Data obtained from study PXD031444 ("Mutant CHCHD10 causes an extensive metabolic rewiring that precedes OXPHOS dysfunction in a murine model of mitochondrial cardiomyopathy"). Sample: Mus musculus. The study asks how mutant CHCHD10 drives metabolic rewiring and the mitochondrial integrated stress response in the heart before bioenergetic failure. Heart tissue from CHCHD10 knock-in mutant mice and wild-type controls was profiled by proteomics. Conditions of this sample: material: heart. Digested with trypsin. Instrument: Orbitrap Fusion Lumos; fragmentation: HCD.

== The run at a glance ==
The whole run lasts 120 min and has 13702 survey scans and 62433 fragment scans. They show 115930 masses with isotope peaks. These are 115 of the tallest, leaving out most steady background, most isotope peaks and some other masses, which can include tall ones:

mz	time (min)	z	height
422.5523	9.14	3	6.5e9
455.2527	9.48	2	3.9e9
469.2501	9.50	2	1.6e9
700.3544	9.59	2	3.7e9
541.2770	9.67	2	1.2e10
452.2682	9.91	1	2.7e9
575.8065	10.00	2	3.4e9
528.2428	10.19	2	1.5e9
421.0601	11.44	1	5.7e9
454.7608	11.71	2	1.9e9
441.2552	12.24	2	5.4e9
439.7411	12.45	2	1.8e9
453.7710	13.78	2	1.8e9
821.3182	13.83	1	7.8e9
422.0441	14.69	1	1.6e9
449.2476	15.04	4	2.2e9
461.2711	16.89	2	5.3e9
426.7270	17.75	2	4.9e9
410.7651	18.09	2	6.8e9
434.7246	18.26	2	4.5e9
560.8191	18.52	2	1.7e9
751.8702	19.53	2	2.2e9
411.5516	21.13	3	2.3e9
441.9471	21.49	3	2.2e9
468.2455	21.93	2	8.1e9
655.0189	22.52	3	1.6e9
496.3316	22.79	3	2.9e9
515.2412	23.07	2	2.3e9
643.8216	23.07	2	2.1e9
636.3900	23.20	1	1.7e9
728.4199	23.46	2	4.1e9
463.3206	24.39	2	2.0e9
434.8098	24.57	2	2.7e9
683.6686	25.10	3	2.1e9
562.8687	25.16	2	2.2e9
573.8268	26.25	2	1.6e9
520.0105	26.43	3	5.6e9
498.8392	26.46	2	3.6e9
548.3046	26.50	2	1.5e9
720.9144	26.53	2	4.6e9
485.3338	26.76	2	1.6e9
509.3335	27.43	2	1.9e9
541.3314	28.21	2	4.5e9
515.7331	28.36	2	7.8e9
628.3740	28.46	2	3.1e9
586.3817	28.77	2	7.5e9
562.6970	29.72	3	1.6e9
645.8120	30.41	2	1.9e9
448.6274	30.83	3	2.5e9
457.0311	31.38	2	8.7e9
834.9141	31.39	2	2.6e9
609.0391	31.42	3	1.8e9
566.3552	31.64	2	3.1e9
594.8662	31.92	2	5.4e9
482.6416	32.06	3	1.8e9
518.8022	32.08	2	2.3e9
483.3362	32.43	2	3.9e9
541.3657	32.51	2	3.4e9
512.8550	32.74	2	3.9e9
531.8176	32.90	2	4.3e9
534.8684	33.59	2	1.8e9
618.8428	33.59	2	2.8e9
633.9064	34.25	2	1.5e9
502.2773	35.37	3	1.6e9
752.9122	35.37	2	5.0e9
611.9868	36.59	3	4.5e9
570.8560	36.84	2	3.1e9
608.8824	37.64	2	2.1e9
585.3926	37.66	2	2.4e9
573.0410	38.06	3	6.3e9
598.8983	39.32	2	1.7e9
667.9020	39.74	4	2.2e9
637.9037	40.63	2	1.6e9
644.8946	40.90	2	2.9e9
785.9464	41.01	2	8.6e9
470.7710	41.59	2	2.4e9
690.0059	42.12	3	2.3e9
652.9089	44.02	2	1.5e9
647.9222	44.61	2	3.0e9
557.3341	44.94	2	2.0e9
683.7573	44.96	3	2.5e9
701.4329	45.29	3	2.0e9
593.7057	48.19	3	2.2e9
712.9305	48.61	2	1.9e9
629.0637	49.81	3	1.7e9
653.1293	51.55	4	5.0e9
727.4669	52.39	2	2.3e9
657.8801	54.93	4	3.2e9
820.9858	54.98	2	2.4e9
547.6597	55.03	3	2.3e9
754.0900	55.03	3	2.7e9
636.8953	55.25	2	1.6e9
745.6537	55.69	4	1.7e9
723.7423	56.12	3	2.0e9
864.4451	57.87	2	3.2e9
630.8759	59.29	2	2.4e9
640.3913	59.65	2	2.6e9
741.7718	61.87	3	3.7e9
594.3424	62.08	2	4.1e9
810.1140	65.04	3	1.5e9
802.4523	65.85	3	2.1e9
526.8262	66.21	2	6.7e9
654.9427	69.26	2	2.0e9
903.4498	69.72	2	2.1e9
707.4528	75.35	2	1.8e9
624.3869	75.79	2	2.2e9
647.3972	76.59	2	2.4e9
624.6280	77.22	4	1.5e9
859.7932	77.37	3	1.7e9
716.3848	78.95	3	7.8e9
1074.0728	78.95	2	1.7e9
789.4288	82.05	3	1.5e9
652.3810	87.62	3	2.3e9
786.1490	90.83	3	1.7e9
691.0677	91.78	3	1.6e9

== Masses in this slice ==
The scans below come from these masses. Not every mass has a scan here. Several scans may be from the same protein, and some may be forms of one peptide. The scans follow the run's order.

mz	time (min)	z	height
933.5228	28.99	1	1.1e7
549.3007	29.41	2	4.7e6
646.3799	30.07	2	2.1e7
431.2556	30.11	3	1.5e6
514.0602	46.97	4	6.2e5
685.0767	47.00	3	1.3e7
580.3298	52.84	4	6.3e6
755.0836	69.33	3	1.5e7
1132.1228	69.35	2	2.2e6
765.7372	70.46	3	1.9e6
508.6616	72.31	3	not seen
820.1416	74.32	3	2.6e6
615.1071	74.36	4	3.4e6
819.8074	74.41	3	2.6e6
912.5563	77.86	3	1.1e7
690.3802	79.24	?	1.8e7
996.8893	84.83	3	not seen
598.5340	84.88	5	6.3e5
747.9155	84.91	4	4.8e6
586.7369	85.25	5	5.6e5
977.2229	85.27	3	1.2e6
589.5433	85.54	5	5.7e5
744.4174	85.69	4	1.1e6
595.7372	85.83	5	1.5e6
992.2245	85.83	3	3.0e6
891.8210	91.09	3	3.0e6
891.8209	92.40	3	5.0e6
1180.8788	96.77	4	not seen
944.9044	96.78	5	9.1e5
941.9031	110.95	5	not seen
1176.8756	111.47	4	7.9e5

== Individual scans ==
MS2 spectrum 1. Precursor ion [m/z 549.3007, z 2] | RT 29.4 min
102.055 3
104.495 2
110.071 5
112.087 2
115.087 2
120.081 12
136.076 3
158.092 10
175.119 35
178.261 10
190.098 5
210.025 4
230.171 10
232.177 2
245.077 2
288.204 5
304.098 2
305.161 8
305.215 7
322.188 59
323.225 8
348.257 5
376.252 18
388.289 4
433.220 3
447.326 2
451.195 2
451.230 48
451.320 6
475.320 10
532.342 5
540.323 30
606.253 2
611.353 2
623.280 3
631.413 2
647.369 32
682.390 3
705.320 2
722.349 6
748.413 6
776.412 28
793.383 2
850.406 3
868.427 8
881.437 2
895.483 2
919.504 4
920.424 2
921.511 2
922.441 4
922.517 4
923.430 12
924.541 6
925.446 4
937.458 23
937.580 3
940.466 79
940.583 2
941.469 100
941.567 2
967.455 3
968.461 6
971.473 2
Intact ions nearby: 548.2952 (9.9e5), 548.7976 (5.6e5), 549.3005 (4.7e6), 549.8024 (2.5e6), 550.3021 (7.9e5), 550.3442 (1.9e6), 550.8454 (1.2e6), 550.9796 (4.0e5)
Interpreted peaks: imm. E (102.055) | imm. R-NH3 (112.087) | imm. F (120.081) | y1-NH3 (158.092) | y1 (175.119) | DE internal (245.077) | y2-NH3 (305.161) | whole tag (305.215) | y2 (322.188) | a1 (348.257) | b1 (376.252) | y3-H2O (433.220) | a2 (447.326) | y3 (451.230) | b2 (475.320) | b3 (532.342) | y5-NH3 (606.253) | y5 (623.280) | b4 (647.369) | y6-NH3 (705.320) | y6 (722.349) | a5 (748.413) | b5 (776.412)
Top candidate: [TMTpro]-AVGDEFR
Reliability: very high, 99%

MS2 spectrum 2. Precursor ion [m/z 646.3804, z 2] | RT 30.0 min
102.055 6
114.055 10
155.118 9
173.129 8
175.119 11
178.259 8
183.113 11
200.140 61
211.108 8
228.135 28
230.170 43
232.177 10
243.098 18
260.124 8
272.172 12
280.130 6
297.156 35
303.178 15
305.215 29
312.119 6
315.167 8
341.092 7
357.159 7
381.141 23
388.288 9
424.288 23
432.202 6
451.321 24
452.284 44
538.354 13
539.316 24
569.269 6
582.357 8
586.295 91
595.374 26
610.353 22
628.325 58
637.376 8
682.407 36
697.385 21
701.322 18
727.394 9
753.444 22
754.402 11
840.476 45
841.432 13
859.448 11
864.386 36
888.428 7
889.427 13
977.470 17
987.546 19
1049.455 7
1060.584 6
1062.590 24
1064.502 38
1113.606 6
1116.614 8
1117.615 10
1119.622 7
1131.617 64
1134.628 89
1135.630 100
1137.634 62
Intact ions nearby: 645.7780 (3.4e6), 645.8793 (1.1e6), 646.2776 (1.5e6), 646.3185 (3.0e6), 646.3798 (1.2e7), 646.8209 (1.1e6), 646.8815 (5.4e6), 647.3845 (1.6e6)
Interpreted peaks: whole tag (305.215) | a1 (424.288) | y1 (451.321) | b1 (452.284) | y2 (538.354) | b2 (539.316) | a3 (582.357) | y3 (595.374) | b3 (610.353) | p-H2O++ (637.376) | y4 (682.407) | b4 (697.385) | y5 (753.444) | b5 (754.402) | y6 (840.476) | b6 (841.432)
Top candidate: [TMTpro]-FSASGSK[TMTpro]
Reliability: very high, 99%

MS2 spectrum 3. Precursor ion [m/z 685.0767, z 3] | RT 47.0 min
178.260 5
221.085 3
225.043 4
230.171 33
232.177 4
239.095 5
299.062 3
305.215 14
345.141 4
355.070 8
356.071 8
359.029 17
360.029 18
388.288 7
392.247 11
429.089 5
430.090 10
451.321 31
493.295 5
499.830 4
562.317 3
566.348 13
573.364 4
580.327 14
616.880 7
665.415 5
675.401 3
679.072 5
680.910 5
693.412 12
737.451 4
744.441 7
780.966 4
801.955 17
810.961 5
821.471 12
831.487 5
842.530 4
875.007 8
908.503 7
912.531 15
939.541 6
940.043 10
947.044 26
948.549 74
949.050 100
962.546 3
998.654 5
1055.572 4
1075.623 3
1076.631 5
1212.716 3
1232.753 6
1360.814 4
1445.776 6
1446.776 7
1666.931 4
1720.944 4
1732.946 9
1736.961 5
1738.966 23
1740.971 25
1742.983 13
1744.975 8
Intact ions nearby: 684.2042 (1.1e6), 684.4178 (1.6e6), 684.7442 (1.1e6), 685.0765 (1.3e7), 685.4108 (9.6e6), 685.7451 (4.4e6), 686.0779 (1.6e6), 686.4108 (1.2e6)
Interpreted peaks: whole tag (305.215) | b1 (392.247) | y1 (451.321) | b2 (493.295) | y3++ (499.830) | b3-H2O (562.317) | y2 (566.348) | y4++ (573.364) | b3 (580.327) | y5++ (616.880) | a4 (665.415) | b4-H2O (675.401) | p-H2O+++ (679.072) | y6++ (680.910) | b4 (693.412) | y7++ (737.451) | b8++ (744.441) | y8++ (780.966) | b9++ (801.955) | b5 (821.471) | y9++ (831.487) | b6 (908.503) | y3 (998.654) | b7 (1055.572) | y5 (1232.753) | y6 (1360.814)
Top candidate: [TMTpro]-STSIQSFK[TMTpro]DK[TMTpro]
Reliability: very high, 99%

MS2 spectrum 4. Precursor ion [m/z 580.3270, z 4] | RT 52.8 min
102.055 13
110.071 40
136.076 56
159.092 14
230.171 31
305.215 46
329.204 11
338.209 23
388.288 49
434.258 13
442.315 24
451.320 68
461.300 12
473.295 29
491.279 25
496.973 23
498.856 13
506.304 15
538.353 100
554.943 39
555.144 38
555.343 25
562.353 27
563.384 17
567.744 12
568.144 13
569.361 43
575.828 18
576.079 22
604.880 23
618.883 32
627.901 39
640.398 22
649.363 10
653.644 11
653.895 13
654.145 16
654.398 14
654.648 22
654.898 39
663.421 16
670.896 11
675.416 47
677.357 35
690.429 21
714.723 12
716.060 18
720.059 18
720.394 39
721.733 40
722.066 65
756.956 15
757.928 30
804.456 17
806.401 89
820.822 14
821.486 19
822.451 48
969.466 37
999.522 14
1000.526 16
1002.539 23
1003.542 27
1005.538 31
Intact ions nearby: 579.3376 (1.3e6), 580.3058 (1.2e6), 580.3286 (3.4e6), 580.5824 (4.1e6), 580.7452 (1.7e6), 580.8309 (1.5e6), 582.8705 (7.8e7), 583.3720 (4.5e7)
Interpreted peaks: imm. E (102.055) | imm. H (110.071) | imm. Y (136.076) | imm. W (159.092) | whole tag (305.215) | y3-H2O++ (329.204) | y3++ (338.209) | b1 (434.258) | y1 (451.320) | b2 (491.279) | y2 (538.353) | K[TMTpro]E internal (562.353) | p-H2O++++ (575.828) | p-NH3++++ (576.079) | y5++ (618.883) | a3 (649.363) | y3 (675.416) | b3 (677.357) | y7++ (756.956) | b7++ (757.928) | y4 (804.456) | b4 (806.401) | b8++ (822.451) | b5 (969.466)
Top candidate: [TMTpro]-EGWEYLK[TMTpro]EHSK[TMTpro]
Reliability: high, 90%

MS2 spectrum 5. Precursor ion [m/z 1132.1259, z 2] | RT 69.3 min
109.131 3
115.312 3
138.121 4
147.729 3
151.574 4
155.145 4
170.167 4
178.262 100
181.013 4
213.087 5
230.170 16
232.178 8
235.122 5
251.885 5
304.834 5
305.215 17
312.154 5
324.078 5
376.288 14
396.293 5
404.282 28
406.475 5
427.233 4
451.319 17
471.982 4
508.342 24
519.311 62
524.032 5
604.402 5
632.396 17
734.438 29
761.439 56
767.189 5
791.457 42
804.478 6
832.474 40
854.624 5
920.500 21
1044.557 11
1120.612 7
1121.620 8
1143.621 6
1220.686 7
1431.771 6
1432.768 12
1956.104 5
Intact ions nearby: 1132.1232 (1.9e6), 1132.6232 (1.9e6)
Interpreted peaks: PD internal (213.087) | whole tag (305.215) | PDV internal (312.154) | a1 (376.288) | b1 (404.282) | y1 (451.319) | y2 (508.342) | b2 (519.311) | a3 (604.402) | b3 (632.396) | y4 (734.438) | b4 (761.439) | y5 (791.457) | a5 (804.478) | b5 (832.474) | y6 (920.500) | b7 (1044.557) | y8 (1120.612) | y8 M+1 (1121.620) | b8 (1143.621) | y11 (1431.771)
Top candidate: [TMTpro]-VDIEAPDVSIEGPEGK[TMTpro]
Reliability: very high, 99%

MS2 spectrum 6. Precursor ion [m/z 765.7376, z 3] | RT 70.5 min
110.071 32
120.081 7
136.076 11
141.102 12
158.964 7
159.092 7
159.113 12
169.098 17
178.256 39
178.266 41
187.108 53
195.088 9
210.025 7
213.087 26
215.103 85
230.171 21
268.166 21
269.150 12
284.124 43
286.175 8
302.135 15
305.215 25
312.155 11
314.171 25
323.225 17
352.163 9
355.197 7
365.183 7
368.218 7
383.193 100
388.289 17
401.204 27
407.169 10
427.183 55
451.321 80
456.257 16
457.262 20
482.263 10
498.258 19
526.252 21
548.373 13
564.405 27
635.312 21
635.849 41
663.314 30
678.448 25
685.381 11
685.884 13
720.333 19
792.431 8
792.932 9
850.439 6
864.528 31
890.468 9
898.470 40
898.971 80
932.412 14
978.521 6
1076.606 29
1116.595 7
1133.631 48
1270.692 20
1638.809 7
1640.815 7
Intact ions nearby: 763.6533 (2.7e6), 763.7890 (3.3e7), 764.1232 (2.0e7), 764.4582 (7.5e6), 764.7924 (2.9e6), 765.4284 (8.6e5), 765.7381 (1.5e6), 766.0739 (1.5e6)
Interpreted peaks: imm. H (110.071) | imm. W (159.092) | a2 (187.108) | HG internal (195.088) | PD internal (213.087) | b2 (215.103) | DVS-H2O internal (284.124) | a3 (286.175) | DVS internal (302.135) | whole tag (305.215) | VPD internal (312.155) | b3 (314.171) | DVH internal (352.163) | b4-H2O (383.193) | b4 (401.204) | HGPD internal (407.169) | PDVD internal (427.183) | y1 (451.321) | b5-H2O (482.263) | PDVDV internal (526.252) | y2 (564.405) | y8++ (635.849) | PDVDVH internal (663.314) | y3 (678.448) | y9++ (685.381) | y9++ M+1 (685.884) | y11++ (792.431) | y11++ M+1 (792.932) | y4 (864.528) | y13++ (898.470) | y13++ M+1 (898.971) | y6 (1076.606) | y7-NH3 (1116.595) | y7 (1133.631) | y8 (1270.692)
Top candidate: VDVSVPDVDVHGPDWNLK[TMTpro]
Reliability: very high, 99%

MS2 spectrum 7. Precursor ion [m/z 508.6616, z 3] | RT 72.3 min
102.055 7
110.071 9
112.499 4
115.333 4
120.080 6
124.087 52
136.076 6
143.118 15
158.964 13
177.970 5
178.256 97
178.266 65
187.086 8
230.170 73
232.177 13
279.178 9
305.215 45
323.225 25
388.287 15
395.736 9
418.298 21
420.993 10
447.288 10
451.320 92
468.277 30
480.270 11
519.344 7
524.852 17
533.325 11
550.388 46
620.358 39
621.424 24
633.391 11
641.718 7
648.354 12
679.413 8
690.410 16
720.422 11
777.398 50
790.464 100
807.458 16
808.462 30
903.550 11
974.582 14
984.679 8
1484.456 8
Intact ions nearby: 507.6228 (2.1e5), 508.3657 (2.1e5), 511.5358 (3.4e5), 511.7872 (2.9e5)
Interpreted peaks: whole tag (305.215) | b1 (418.298) | y1 (451.320) | y2 (550.388) | b3 (620.358) | y3 (621.424) | b5 (790.464) | b6 (903.550) | b7 (974.582)
Top candidate: [TMTpro]-ISDLGLAVK[TMTpro]
Reliability: very high, 99%

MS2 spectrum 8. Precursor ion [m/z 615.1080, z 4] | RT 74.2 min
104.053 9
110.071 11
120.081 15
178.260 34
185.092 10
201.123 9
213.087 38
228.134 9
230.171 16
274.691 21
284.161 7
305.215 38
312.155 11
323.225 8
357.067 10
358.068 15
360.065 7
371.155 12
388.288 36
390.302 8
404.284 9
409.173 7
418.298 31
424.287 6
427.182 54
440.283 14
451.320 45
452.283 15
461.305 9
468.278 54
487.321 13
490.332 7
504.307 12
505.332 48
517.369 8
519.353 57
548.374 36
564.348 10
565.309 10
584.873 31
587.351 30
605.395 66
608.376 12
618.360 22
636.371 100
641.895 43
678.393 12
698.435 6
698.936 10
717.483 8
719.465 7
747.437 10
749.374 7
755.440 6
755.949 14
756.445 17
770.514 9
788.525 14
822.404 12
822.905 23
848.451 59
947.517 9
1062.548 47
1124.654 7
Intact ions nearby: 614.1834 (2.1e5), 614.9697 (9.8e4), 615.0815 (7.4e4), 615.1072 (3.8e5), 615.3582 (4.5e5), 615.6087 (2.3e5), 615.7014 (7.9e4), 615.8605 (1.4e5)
Interpreted peaks: imm. M (104.053) | PD-CO internal (185.092) | PD internal (213.087) | LN internal (228.134) | y2++ (274.691) | whole tag (305.215) | PDV internal (312.155) | a1 (390.302) | b1 (418.298) | PDVD internal (427.182) | y1 (451.320) | b2-H2O (487.321) | K[TMTpro]G internal (490.332) | y8+++ (504.307) | b2 (505.332) | y4++ (519.353) | y2 (548.374) | MK[TMTpro] internal (564.348) | y5++ (584.873) | y3 (605.395) | a3 (608.376) | b3-H2O (618.360) | b3 (636.371) | y6++ (641.895) | NMK[TMTpro] internal (678.393) | y7++ (698.435) | y7++ M+1 (698.936) | y8-NH3++ (747.437) | y8++ (755.949) | y8++ M+1 (756.445) | b5 (848.451) | b6 (947.517) | b7 (1062.548)
Top candidate: [TMTpro]-ISMPDVDLNMK[TMTpro]GPK[TMTpro]
Reliability: very high, 99%

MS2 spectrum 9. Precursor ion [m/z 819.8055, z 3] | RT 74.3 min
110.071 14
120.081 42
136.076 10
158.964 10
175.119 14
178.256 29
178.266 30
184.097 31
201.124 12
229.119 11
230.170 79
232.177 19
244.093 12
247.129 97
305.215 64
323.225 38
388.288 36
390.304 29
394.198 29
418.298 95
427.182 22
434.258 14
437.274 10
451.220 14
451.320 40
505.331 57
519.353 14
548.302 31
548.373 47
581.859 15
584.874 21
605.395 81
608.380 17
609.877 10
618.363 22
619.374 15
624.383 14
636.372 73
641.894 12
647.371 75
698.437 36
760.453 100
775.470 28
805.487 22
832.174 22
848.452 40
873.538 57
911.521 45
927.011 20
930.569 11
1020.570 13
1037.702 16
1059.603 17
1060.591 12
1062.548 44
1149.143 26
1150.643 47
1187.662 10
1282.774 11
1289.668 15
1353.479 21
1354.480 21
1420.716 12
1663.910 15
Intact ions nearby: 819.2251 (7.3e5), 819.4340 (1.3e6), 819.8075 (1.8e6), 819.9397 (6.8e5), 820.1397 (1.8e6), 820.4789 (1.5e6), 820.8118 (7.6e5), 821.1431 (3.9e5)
Same neutral mass as scan 8, in a different charge state and at about the same time. Shared peaks include that scan's b7, y1, y2, y3, y4++, y5++, y6++ and y7++.
Interpreted peaks: whole tag (305.215) | a1 (390.304) | b1 (418.298) | PDVD internal (427.182) | y1 (451.320) | b2 (505.331) | y4++ (519.353) | y2 (548.373) | y5++ (584.874) | y3 (605.395) | a3 (608.380) | b3-H2O (618.363) | b3 (636.372) | y6++ (641.894) | y7++ (698.437) | y9++ (805.487) | b5 (848.452) | y11++ (911.521) | b11++ (927.011) | y13++ (1020.570) | y4 (1037.702) | b7 (1062.548) | y6 (1282.774) | b9 (1289.668) | b10 (1420.716)
Top candidate: [TMTpro]-ISMPDVDLNMK[TMTpro]GPK[TMTpro]
Reliability: very high, 99%

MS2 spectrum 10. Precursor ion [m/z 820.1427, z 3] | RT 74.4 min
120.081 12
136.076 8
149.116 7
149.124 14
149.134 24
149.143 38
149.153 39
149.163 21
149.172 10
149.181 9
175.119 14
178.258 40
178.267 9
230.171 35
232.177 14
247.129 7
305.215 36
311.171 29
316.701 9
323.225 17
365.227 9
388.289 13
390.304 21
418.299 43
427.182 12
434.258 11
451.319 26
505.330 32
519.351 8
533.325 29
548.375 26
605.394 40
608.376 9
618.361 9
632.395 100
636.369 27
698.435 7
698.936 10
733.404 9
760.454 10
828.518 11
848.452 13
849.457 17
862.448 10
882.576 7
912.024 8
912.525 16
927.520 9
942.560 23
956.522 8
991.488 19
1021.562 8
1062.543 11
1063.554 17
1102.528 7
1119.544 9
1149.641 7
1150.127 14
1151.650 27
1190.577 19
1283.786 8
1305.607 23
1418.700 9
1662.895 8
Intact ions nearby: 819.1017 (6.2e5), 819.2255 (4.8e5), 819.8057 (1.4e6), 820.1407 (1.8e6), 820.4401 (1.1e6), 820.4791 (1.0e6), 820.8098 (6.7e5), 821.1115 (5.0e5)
Interpreted peaks: whole tag (305.215) | a1 (390.304) | b1 (418.299) | PDVD internal (427.182) | y1 (451.319) | b2 (505.330) | y4++ (519.351) | y2 (548.375) | y3 (605.394) | a3 (608.376) | b3-H2O (618.361) | b3 (636.369) | y7++ (698.435) | y7++ M+1 (698.936) | b5 (848.452) | b5 M+1 (849.457) | b7 (1062.543) | b7 M+1 (1063.554)
Top candidate: [TMTpro]-ISMPDVDLNMK[TMTpro]GPK[TMTpro] picked at isotope +1
Reliability: very high, 99%

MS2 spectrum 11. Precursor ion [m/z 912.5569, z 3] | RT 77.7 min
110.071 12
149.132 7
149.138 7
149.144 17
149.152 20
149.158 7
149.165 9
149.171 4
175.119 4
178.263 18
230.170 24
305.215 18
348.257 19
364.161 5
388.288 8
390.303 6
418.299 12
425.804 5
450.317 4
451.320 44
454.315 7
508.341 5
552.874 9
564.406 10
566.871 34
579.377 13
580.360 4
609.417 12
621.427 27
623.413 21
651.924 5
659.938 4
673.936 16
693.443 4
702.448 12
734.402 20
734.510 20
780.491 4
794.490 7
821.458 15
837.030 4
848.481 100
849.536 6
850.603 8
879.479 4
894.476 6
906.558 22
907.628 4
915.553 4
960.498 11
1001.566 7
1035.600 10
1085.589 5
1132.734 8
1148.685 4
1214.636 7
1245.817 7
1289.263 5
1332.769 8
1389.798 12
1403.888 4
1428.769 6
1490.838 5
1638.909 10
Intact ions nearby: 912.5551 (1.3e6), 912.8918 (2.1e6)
Interpreted peaks: whole tag (305.215) | a1 (390.303) | b1 (418.299) | b2++ (425.804) | y1 (451.320) | b3++ (454.315) | y2 (564.406) | b5++ (566.871) | y3 (621.427) | b6++ (623.413) | b7++ (673.936) | b8-H2O++ (693.443) | b8++ (702.448) | y4 (734.510) | b10++ (794.490) | y5 (849.536) | b2 (850.603) | y6 (906.558) | b3 (907.628) | b12++ (915.553) | y7 (1035.600) | b5 (1132.734) | y8 (1148.685) | b6 (1245.817) | y10 (1332.769) | y11 (1389.798) | b8 (1403.888) | y12 (1490.838)
Top candidate: [TMTpro]-LK[TMTpro]GPQITGPSLEGDLGLK[TMTpro]
Reliability: very high, 99%
Looks chimeric with: [TMTpro]-SINDPEHPLTLEELNVVEQVR, charge 3, m/z 912.49; its peaks: y1 (175.119) | b4 (734.402) | b6 (960.498) | y9 (1085.589) | y10 (1214.636) | y12 (1428.769) | y14 (1638.909)

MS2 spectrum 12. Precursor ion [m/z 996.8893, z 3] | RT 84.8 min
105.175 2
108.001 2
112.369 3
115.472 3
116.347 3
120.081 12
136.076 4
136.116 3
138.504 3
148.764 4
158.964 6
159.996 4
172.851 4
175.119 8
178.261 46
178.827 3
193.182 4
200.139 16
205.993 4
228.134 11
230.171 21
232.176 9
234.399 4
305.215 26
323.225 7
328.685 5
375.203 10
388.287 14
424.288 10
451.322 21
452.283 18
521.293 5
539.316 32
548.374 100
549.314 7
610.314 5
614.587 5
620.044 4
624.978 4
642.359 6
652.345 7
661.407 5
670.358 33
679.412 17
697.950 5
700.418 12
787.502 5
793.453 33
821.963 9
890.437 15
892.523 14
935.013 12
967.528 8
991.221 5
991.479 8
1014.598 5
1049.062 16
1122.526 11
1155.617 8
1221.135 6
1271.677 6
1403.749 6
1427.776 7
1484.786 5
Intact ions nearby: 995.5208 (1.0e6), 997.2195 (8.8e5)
Interpreted peaks: imm. F (120.081) | whole tag (305.215) | a1 (424.288) | y1 (451.322) | b1 (452.283) | b2 (539.316) | y2 (548.374) | a3 (642.359) | b3-H2O (652.345) | y3-H2O (661.407) | b3 (670.358) | y3 (679.412) | b7++ (700.418) | PSLK[TMTpro]G internal (787.502) | y4 (793.453) | b10++ (821.963) | y5 (892.523) | b12++ (935.013) | b6 (967.528) | p-NH3+++ (991.221) | b14++ (1049.062) | b16++ (1155.617) | b17++ (1221.135) | y10 (1403.749)
Top candidate: [TMTpro]-FSMPSLK[TMTpro]GEGPELDVNMPK[TMTpro]
Reliability: very high, 99%

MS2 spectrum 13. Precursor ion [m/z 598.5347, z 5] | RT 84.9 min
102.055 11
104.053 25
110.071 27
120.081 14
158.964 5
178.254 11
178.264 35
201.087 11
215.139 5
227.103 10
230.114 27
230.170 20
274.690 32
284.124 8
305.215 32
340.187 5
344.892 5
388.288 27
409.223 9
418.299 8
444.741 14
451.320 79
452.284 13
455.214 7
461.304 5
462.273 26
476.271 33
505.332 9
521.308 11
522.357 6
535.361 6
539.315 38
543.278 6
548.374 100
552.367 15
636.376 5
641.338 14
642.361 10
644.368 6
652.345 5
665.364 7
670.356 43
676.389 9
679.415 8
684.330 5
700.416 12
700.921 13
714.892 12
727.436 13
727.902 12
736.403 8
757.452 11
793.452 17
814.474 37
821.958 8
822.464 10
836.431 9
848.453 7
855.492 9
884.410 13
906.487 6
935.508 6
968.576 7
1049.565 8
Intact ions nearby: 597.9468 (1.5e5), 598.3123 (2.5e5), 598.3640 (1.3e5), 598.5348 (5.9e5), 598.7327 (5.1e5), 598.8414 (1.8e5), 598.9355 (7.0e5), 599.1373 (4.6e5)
The same neutral mass as scan 12, at another charge and at about the same time. Recurring here: scan 12's b2, b3, b7++, b10++, y1, y2, y3 and y4.
Interpreted peaks: imm. E (102.055) | imm. M (104.053) | imm. F (120.081) | PE internal (227.103) | y2++ (274.690) | EGP internal (284.124) | whole tag (305.215) | PEL internal (340.187) | y1 (451.320) | b1 (452.284) | PELD internal (455.214) | b2-H2O (521.308) | b2 (539.315) | y2 (548.374) | a3 (642.361) | b3-H2O (652.345) | b3 (670.356) | y3 (679.415) | b7++ (700.416) | b7++ M+1 (700.921) | y4 (793.452) | b10++ (821.958) | b10++ M+1 (822.464) | b5-H2O (836.431)
Top candidate: [TMTpro]-FSMPSLK[TMTpro]GEGPELDVNMPK[TMTpro]
Reliability: very high, 99%

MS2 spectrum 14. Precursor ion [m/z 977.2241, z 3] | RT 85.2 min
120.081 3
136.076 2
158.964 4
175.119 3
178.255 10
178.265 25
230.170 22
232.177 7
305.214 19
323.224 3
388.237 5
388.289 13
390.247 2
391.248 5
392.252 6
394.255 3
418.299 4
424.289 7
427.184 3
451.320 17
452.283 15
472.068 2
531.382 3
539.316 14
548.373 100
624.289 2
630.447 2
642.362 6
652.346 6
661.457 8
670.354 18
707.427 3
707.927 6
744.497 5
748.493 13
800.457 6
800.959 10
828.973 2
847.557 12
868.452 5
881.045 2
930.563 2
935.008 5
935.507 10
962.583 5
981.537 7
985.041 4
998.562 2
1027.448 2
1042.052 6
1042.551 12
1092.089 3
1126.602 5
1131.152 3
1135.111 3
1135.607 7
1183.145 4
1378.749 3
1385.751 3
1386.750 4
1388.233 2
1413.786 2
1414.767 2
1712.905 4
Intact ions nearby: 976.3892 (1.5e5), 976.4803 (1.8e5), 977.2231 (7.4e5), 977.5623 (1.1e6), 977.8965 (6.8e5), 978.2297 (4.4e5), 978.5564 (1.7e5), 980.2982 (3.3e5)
Interpreted peaks: imm. F (120.081) | whole tag (305.214) | y5++ (424.289) | PDVD internal (427.184) | y1 (451.320) | b1 (452.283) | b2 (539.316) | y2 (548.373) | a3 (642.362) | b3-H2O (652.346) | y3 (661.457) | b3 (670.354) | b7++ (707.427) | b7++ M+1 (707.927) | PTLK[TMTpro] internal (744.497) | y4 (748.493) | b9++ (800.457) | b9++ M+1 (800.959) | b10++ (828.973) | y5 (847.557) | b5 (868.452) | PTLK[TMTpro]GE internal (930.563) | b12++ (935.008) | b12++ M+1 (935.507) | y6 (962.583) | b6 (981.537) | b14++ (1042.052) | b14++ M+1 (1042.551) | b16-NH3++ (1126.602) | b16++ (1135.111) | b16++ M+1 (1135.607) | b17-NH3++ (1183.145)
Top candidate: [TMTpro]-FSMPTLK[TMTpro]GEGPDVDVSLPK[TMTpro]
Reliability: very high, 99%

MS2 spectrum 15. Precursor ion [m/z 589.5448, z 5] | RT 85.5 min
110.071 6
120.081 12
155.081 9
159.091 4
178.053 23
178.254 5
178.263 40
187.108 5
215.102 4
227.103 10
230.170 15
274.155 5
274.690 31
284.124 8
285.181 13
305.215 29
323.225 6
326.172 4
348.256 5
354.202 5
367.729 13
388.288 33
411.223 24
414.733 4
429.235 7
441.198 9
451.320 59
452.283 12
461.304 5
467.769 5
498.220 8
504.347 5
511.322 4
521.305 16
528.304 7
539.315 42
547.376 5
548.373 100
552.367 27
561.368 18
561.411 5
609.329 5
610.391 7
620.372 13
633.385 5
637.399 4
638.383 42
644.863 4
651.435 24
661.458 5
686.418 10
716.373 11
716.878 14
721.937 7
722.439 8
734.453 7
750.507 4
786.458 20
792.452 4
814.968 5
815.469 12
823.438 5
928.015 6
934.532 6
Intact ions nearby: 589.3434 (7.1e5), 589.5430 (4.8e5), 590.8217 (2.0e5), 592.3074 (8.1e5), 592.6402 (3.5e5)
Interpreted peaks: imm. F (120.081) | PG internal (155.081) | SV internal (187.108) | VD internal (215.102) | PE internal (227.103) | y2++ (274.690) | EGP internal (284.124) | whole tag (305.215) | PEV internal (326.172) | PEVD internal (441.198) | y1 (451.320) | b1 (452.283) | K[TMTpro]A internal (504.347) | a2 (511.322) | b2-H2O (521.305) | b2 (539.315) | y2 (548.373) | a3 (610.391) | b3-H2O (620.372) | K[TMTpro]AE internal (633.385) | GFK[TMTpro] internal (637.399) | b3 (638.383) | y3 (661.458) | b7++ (686.418) | b8++ (721.937) | b8++ M+1 (722.439) | PGFK[TMTpro] internal (734.453) | b9++ (786.458) | b5 (792.452) | b10++ (814.968) | b10++ M+1 (815.469) | b12++ (928.015) | PGFK[TMTpro]AE internal (934.532)
Top candidate: [TMTpro]-FSVPGFK[TMTpro]AEGPEVDVNLPK[TMTpro] picked at isotope +1
Reliability: very high, 98%

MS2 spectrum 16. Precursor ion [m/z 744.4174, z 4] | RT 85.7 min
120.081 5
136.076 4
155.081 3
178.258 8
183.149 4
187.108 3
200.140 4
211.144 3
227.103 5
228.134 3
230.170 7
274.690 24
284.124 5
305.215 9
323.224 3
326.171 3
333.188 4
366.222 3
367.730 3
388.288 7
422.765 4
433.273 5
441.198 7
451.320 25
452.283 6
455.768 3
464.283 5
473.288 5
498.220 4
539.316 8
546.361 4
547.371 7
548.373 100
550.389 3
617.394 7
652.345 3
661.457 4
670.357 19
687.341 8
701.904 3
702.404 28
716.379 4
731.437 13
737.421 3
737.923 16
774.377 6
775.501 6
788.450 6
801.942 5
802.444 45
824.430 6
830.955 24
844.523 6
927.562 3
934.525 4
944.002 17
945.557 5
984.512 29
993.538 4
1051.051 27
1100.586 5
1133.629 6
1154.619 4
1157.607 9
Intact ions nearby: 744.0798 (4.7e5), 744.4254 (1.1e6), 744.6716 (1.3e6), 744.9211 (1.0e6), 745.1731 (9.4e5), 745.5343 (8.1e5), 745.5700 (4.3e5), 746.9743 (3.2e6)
Interpreted peaks: imm. F (120.081) | PG internal (155.081) | LP-CO internal (183.149) | NL-CO internal (200.140) | LP internal (211.144) | PE internal (227.103) | NL internal (228.134) | y2++ (274.690) | EGP internal (284.124) | whole tag (305.215) | PEV internal (326.171) | PEVD internal (441.198) | y1 (451.320) | b1 (452.283) | b2 (539.316) | y2 (548.373) | b3-H2O (652.345) | y3 (661.457) | b3 (670.357) | b7++ (702.404) | b8++ (737.923) | y4 (775.501) | b9++ (802.444) | b5 (824.430) | b10++ (830.955) | b12++ (944.002) | b13++ (993.538) | b14++ (1051.051) | b15++ (1100.586) | b16++ (1157.607)
Top candidate: [TMTpro]-FSMPGFK[TMTpro]AEGPEVDVNLPK[TMTpro]
Reliability: very high, 99%

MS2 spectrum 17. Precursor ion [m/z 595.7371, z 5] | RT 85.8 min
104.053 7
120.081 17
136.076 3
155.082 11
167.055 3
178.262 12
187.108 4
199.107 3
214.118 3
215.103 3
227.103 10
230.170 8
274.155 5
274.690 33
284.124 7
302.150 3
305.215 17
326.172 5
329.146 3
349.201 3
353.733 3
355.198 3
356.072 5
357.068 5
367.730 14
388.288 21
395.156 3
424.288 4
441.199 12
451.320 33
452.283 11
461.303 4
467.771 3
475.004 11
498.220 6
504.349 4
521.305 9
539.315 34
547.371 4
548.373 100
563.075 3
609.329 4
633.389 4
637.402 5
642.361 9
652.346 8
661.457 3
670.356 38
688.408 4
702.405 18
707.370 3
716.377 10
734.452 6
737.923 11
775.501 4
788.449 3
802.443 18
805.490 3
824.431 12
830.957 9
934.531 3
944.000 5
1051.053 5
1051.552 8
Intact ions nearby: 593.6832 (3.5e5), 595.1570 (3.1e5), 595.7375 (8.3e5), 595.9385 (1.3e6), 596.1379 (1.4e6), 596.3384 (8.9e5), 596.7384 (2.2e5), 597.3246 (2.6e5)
The same neutral mass as scan 16, in a different charge state and at about the same time. Shared peaks include scan 16's b10++, b12++, b14++, y1, y2, y2++, y3 and y4.
Interpreted peaks: imm. M (104.053) | imm. F (120.081) | PG internal (155.082) | VD-CO internal (187.108) | PE-CO internal (199.107) | VN internal (214.118) | VD internal (215.103) | PE internal (227.103) | y2++ (274.690) | EGP internal (284.124) | PGF internal (302.150) | whole tag (305.215) | PEV internal (326.172) | DVN internal (329.146) | a1 (424.288) | PEVD internal (441.199) | y1 (451.320) | b1 (452.283) | K[TMTpro]A internal (504.349) | b2-H2O (521.305) | b2 (539.315) | y2 (548.373) | K[TMTpro]AE internal (633.389) | GFK[TMTpro] internal (637.402) | a3 (642.361) | b3-H2O (652.346) | y3 (661.457) | b3 (670.356) | b7++ (702.405) | PGFK[TMTpro] internal (734.452) | b8++ (737.923) | y4 (775.501) | b9++ (802.443) | PGFK[TMTpro]A internal (805.490) | b5 (824.431) | b10++ (830.957) | PGFK[TMTpro]AE internal (934.531) | b12++ (944.000) | b14++ (1051.053) | b14++ M+1 (1051.552)
Top candidate: [TMTpro]-FSMPGFK[TMTpro]AEGPEVDVNLPK[TMTpro]
Reliability: very high, 99%

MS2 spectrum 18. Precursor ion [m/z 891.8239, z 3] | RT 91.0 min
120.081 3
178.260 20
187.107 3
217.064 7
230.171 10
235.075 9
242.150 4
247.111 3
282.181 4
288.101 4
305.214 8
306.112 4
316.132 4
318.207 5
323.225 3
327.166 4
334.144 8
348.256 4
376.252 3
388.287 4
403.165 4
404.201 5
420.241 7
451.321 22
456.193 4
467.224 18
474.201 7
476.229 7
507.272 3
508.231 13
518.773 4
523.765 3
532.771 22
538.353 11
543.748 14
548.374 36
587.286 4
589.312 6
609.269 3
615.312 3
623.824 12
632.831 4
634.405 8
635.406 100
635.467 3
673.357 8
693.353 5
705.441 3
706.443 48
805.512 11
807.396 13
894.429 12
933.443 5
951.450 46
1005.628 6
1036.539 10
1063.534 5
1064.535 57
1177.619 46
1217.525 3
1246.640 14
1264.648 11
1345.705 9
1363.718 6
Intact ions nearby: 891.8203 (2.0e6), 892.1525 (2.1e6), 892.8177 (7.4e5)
Interpreted peaks: SV internal (187.107) | M[Oxidation]S-H2O internal (217.064) | M[Oxidation]S internal (235.075) | VM[Oxidation] internal (247.111) | M[Oxidation]SA-H2O internal (288.101) | whole tag (305.214) | M[Oxidation]SA internal (306.112) | SVM[Oxidation]-H2O internal (316.132) | y3++ (318.207) | SVM[Oxidation] internal (334.144) | b1 (420.241) | y1 (451.321) | b2 (507.272) | y2 (538.353) | y3 (635.406) | b3 (693.353) | y4 (706.443) | y5 (805.512) | b4 (807.396) | b5 (894.429) | b6-H2O (933.443) | b6 (951.450) | y7 (1005.628) | a7 (1036.539) | b7 (1064.535) | b8 (1177.619) | b9-H2O (1246.640) | b9 (1264.648) | b10-H2O (1345.705) | b10 (1363.718)
Top candidate: [TMTpro]-DSWNSGIISVM[Oxidation]SALSVAPSK[TMTpro]
Reliability: very high, 99%

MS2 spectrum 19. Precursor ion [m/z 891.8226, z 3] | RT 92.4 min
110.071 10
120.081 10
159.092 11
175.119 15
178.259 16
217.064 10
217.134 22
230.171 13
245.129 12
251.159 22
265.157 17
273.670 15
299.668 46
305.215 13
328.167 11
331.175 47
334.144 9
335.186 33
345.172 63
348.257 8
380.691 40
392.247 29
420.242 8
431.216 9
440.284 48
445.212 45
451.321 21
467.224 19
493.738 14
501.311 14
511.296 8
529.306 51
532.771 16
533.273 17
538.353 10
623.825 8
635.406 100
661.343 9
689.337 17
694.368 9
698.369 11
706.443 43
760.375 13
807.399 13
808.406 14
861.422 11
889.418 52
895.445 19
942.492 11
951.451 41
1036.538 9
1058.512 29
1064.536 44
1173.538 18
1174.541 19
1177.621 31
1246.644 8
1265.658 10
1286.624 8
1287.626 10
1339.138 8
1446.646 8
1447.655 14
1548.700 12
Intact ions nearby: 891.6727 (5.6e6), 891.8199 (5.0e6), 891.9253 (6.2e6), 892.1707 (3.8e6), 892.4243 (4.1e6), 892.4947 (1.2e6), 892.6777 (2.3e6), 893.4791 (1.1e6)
The same precursor as scan 18. Recurring here: that scan's b4, b6, b7, b8, y1, y2, y3 and y4.
Interpreted peaks: imm. W (159.092) | whole tag (305.215) | SVM[Oxidation] internal (334.144) | a1 (392.247) | b1 (420.242) | y1 (451.321) | y2 (538.353) | y3 (635.406) | y4 (706.443) | b4 (807.399) | b6 (951.451) | a7 (1036.538) | b7 (1064.536) | b8 (1177.621) | b9-H2O (1246.644)
Top candidate: [TMTpro]-DSWNSGIISVM[Oxidation]SALSVAPSK[TMTpro]
Reliability: high, 90%

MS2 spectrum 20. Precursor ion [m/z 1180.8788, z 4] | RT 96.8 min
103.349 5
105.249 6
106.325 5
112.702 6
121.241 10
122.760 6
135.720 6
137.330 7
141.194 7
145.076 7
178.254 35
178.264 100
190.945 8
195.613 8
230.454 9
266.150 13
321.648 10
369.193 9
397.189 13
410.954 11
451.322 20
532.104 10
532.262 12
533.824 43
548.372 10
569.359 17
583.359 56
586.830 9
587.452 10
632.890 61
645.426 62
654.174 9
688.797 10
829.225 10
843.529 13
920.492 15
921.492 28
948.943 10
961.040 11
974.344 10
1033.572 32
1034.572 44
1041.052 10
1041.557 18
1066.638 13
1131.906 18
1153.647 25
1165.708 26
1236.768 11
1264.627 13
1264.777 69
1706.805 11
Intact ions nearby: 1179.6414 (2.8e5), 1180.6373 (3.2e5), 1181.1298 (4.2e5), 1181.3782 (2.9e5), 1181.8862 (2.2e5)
Interpreted peaks: PPA internal (266.150) | PPAM internal (397.189) | y1 (451.322) | b4++ (533.824) | y2 (548.372) | b5++ (583.359) | b6++ (632.890) | y3 (645.426) | y5 (843.529) | y14-NH3++ (920.492) | b13-NH3++ (1041.557) | b4 (1066.638) | b5 (1165.708) | b6 (1264.777)
Top candidate: [TMTpro]-K[TMTpro]AEEVVPPAMYQFSQYVC[Carbamidomethyl]QQTGLEM[Oxidation]PQLPTPPK[TMTpro]
Reliability: low, 40%
Alternative assignments: [TMTpro]-K[TMTpro]AEEVVPPAM[Oxidation]YQFSQYVC[Carbamidomethyl]QQTGLEMPQLPTPPK[TMTpro] [very low, 20%]
Positional isomers that this scan does not fully resolve.

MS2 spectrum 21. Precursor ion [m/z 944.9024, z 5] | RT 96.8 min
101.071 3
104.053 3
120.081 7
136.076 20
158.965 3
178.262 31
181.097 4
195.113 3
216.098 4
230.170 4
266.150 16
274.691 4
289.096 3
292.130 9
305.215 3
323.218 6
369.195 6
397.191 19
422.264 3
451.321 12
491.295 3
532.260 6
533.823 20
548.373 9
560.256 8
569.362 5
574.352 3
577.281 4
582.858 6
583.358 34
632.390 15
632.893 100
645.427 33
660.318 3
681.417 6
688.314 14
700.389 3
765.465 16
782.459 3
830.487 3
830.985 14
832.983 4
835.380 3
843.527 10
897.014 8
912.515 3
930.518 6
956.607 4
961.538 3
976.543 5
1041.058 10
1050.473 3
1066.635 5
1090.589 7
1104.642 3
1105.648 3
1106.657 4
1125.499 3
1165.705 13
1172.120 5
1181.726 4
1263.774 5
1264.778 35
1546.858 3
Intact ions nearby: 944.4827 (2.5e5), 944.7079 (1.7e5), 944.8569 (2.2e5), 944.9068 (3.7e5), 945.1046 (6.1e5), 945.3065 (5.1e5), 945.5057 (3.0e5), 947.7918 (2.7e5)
Interpreted peaks: imm. Q (101.071) | imm. M (104.053) | imm. F (120.081) | imm. Y (136.076) | PP internal (195.113) | SQ internal (216.098) | PPA internal (266.150) | y2++ (274.691) | C[Carbamidomethyl]Q internal (289.096) | YQ internal (292.130) | whole tag (305.215) | y3++ (323.218) | PPAM internal (397.191) | y5++ (422.264) | y1 (451.321) | b4++ (533.823) | y2 (548.373) | PPAMY internal (560.256) | b5-H2O++ (574.352) | y8-NH3++ (582.858) | b5++ (583.358) | b6++ (632.893) | y3 (645.427) | b7++ (681.417) | PPAMYQ internal (688.314) | b9++ (765.465) | b10++ (830.985) | y5 (843.527) | b11++ (912.515) | y6 (956.607) | b12++ (976.543) | b4 (1066.635) | b5 (1165.705) | y8 (1181.726) | b6 (1264.778)
Top candidate: [TMTpro]-K[TMTpro]AEEVVPPAMYQFSQYVC[Carbamidomethyl]QQTGLEM[Oxidation]PQLPTPPK[TMTpro]
Reliability: high, 90%

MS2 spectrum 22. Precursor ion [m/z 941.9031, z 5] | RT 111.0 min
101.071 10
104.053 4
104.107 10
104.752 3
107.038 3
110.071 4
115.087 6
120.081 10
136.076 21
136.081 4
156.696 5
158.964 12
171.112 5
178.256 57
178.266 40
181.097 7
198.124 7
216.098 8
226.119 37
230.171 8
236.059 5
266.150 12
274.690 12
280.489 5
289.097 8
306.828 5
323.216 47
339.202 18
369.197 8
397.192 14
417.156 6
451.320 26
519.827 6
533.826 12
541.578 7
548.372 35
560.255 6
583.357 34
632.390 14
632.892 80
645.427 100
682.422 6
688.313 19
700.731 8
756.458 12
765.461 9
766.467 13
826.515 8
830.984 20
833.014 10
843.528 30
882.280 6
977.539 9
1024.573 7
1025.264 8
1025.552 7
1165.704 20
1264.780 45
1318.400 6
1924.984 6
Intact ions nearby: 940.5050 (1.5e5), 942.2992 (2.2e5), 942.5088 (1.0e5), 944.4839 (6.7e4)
Interpreted peaks: imm. Q (101.071) | imm. M (104.053) | imm. F (120.081) | imm. Y (136.076) | GL internal (171.112) | PQ-CO internal (198.124) | SQ internal (216.098) | PQ internal (226.119) | PPA internal (266.150) | y2++ (274.690) | C[Carbamidomethyl]Q internal (289.097) | y3++ (323.216) | PQL internal (339.202) | PPAM internal (397.192) | C[Carbamidomethyl]QQ internal (417.156) | y1 (451.320) | b4++ (533.826) | y2 (548.372) | PPAMY internal (560.255) | b5++ (583.357) | b6++ (632.892) | y3 (645.427) | PPAMYQ internal (688.313) | b9-H2O++ (756.458) | b9++ (765.461) | b10++ (830.984) | y5 (843.528) | b5 (1165.704) | b6 (1264.780)
Top candidate: [TMTpro]-K[TMTpro]AEEVVPPAMYQFSQYVC[Carbamidomethyl]QQTGLEMPQLPTPPK[TMTpro] picked at isotope +1
Reliability: high, 85%

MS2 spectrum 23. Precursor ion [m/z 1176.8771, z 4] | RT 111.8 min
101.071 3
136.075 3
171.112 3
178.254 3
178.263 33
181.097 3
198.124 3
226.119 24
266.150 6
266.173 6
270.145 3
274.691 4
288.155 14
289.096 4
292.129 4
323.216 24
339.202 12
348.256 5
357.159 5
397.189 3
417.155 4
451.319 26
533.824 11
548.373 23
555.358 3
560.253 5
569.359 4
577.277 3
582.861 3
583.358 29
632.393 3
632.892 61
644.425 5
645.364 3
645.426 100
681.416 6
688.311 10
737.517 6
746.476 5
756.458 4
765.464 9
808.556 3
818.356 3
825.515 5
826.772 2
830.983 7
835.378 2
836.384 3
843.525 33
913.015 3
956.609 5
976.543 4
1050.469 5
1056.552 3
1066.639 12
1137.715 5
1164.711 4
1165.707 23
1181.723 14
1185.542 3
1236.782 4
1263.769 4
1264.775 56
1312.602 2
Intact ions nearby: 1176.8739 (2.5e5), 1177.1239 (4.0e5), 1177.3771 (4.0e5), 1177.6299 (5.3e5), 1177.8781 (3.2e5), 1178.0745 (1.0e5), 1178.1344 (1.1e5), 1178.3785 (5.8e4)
Relative to scan 21, this peptide measures about 16.00 Da lighter. Recurring here: scan 21's y1, y2, y2++, y3, y3++, y5, y6 and y8.
Interpreted peaks: imm. Q (101.071) | imm. Y (136.075) | GL internal (171.112) | PQ-CO internal (198.124) | PQ internal (226.119) | PPA internal (266.150) | y2++ (274.691) | C[Carbamidomethyl]Q internal (289.096) | YQ internal (292.129) | y3++ (323.216) | PQL internal (339.202) | MPQ internal (357.159) | PPAM internal (397.189) | C[Carbamidomethyl]QQ internal (417.155) | y1 (451.319) | b4++ (533.824) | y2 (548.373) | PPAMY internal (560.253) | b5++ (583.358) | b6++ (632.892) | y3 (645.426) | b7++ (681.416) | PPAMYQ internal (688.311) | b1 (737.517) | y4 (746.476) | b9-H2O++ (756.458) | b9++ (765.464) | b2 (808.556) | y5-H2O (825.515) | b10++ (830.983) | y5 (843.525) | y6 (956.609) | b12++ (976.543) | y16-NH3++ (1056.552) | b4 (1066.639) | a5 (1137.715) | b5 (1165.707) | y8 (1181.723) | a6 (1236.782) | b6 (1264.775)
Top candidate: [TMTpro]-K[TMTpro]AEEVVPPAMYQFSQYVC[Carbamidomethyl]QQTGLEMPQLPTPPK[TMTpro]
Reliability: very high, 99%

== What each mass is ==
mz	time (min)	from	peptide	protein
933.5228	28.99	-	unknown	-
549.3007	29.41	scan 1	[TMTpro]-AVGDEFR	Pofut2
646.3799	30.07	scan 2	[TMTpro]-FSASGSK[TMTpro]	Ahnak
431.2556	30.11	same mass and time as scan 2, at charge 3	[TMTpro]-FSASGSK[TMTpro]	Ahnak
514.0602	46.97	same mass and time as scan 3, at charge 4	[TMTpro]-STSIQSFK[TMTpro]DK[TMTpro]	Pls3
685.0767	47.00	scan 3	[TMTpro]-STSIQSFK[TMTpro]DK[TMTpro]	Pls3
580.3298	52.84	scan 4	[TMTpro]-EGWEYLK[TMTpro]EHSK[TMTpro]	Micos13
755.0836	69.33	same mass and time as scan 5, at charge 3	[TMTpro]-VDIEAPDVSIEGPEGK[TMTpro]	Ahnak
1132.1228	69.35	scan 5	[TMTpro]-VDIEAPDVSIEGPEGK[TMTpro]	Ahnak
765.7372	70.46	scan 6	VDVSVPDVDVHGPDWNLK[TMTpro]	Ahnak
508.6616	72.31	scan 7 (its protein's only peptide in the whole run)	[TMTpro]-ISDLGLAVK[TMTpro]	Grk5 (rests on one peptide)
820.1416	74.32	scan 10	[TMTpro]-ISMPDVDLNMK[TMTpro]GPK[TMTpro] picked at isotope +1	Ahnak
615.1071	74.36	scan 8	[TMTpro]-ISMPDVDLNMK[TMTpro]GPK[TMTpro]	Ahnak
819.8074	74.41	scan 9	[TMTpro]-ISMPDVDLNMK[TMTpro]GPK[TMTpro]	Ahnak
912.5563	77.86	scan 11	[TMTpro]-LK[TMTpro]GPQITGPSLEGDLGLK[TMTpro]	Ahnak
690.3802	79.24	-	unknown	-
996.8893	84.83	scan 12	[TMTpro]-FSMPSLK[TMTpro]GEGPELDVNMPK[TMTpro]	Ahnak
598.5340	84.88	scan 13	[TMTpro]-FSMPSLK[TMTpro]GEGPELDVNMPK[TMTpro]	Ahnak
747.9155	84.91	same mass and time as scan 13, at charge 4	[TMTpro]-FSMPSLK[TMTpro]GEGPELDVNMPK[TMTpro]	Ahnak
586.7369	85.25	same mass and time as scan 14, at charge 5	[TMTpro]-FSMPTLK[TMTpro]GEGPDVDVSLPK[TMTpro]	Ahnak
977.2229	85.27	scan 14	[TMTpro]-FSMPTLK[TMTpro]GEGPDVDVSLPK[TMTpro]	Ahnak
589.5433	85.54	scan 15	[TMTpro]-FSVPGFK[TMTpro]AEGPEVDVNLPK[TMTpro] picked at isotope +1	Ahnak
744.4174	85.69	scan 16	[TMTpro]-FSMPGFK[TMTpro]AEGPEVDVNLPK[TMTpro]	Ahnak
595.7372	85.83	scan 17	[TMTpro]-FSMPGFK[TMTpro]AEGPEVDVNLPK[TMTpro]	Ahnak
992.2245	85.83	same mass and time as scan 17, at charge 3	[TMTpro]-FSMPGFK[TMTpro]AEGPEVDVNLPK[TMTpro]	Ahnak
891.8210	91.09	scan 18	[TMTpro]-DSWNSGIISVM[Oxidation]SALSVAPSK[TMTpro]	Micos13
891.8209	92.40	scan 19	[TMTpro]-DSWNSGIISVM[Oxidation]SALSVAPSK[TMTpro]	Micos13
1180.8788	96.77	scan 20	[TMTpro]-K[TMTpro]AEEVVPPAMYQFSQYVC[Carbamidomethyl]QQTGLEM[Oxidation]PQLPTPPK[TMTpro] (only a guess)	Micos13, if the peptide is right
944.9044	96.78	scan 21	[TMTpro]-K[TMTpro]AEEVVPPAMYQFSQYVC[Carbamidomethyl]QQTGLEM[Oxidation]PQLPTPPK[TMTpro]	Micos13
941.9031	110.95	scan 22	[TMTpro]-K[TMTpro]AEEVVPPAMYQFSQYVC[Carbamidomethyl]QQTGLEMPQLPTPPK[TMTpro] picked at isotope +1	Micos13
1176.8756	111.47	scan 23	[TMTpro]-K[TMTpro]AEEVVPPAMYQFSQYVC[Carbamidomethyl]QQTGLEMPQLPTPPK[TMTpro]	Micos13

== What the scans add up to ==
- Scans 2, 5, 6, 8, 9, 10, 11, 12, 13, 14, 15, 16 and 17: 9 peptides of AHNAK nucleoprotein (Ahnak, E9Q616). These scans cover residues 376-393, 445-451, 756-774, 979-996, 1005-1023, 1133-1151, 1194-1207, 1385-1403 and 1413-1428 of its 5656 residues.
- Scans 4, 18, 19, 21, 22 and 23: 3 peptides of MICOS complex subunit MIC13 (Micos13, Q8R404). These scans cover residues 43-75, 83-102 and 109-119 of its 119 residues. Scan 20 may belong here too.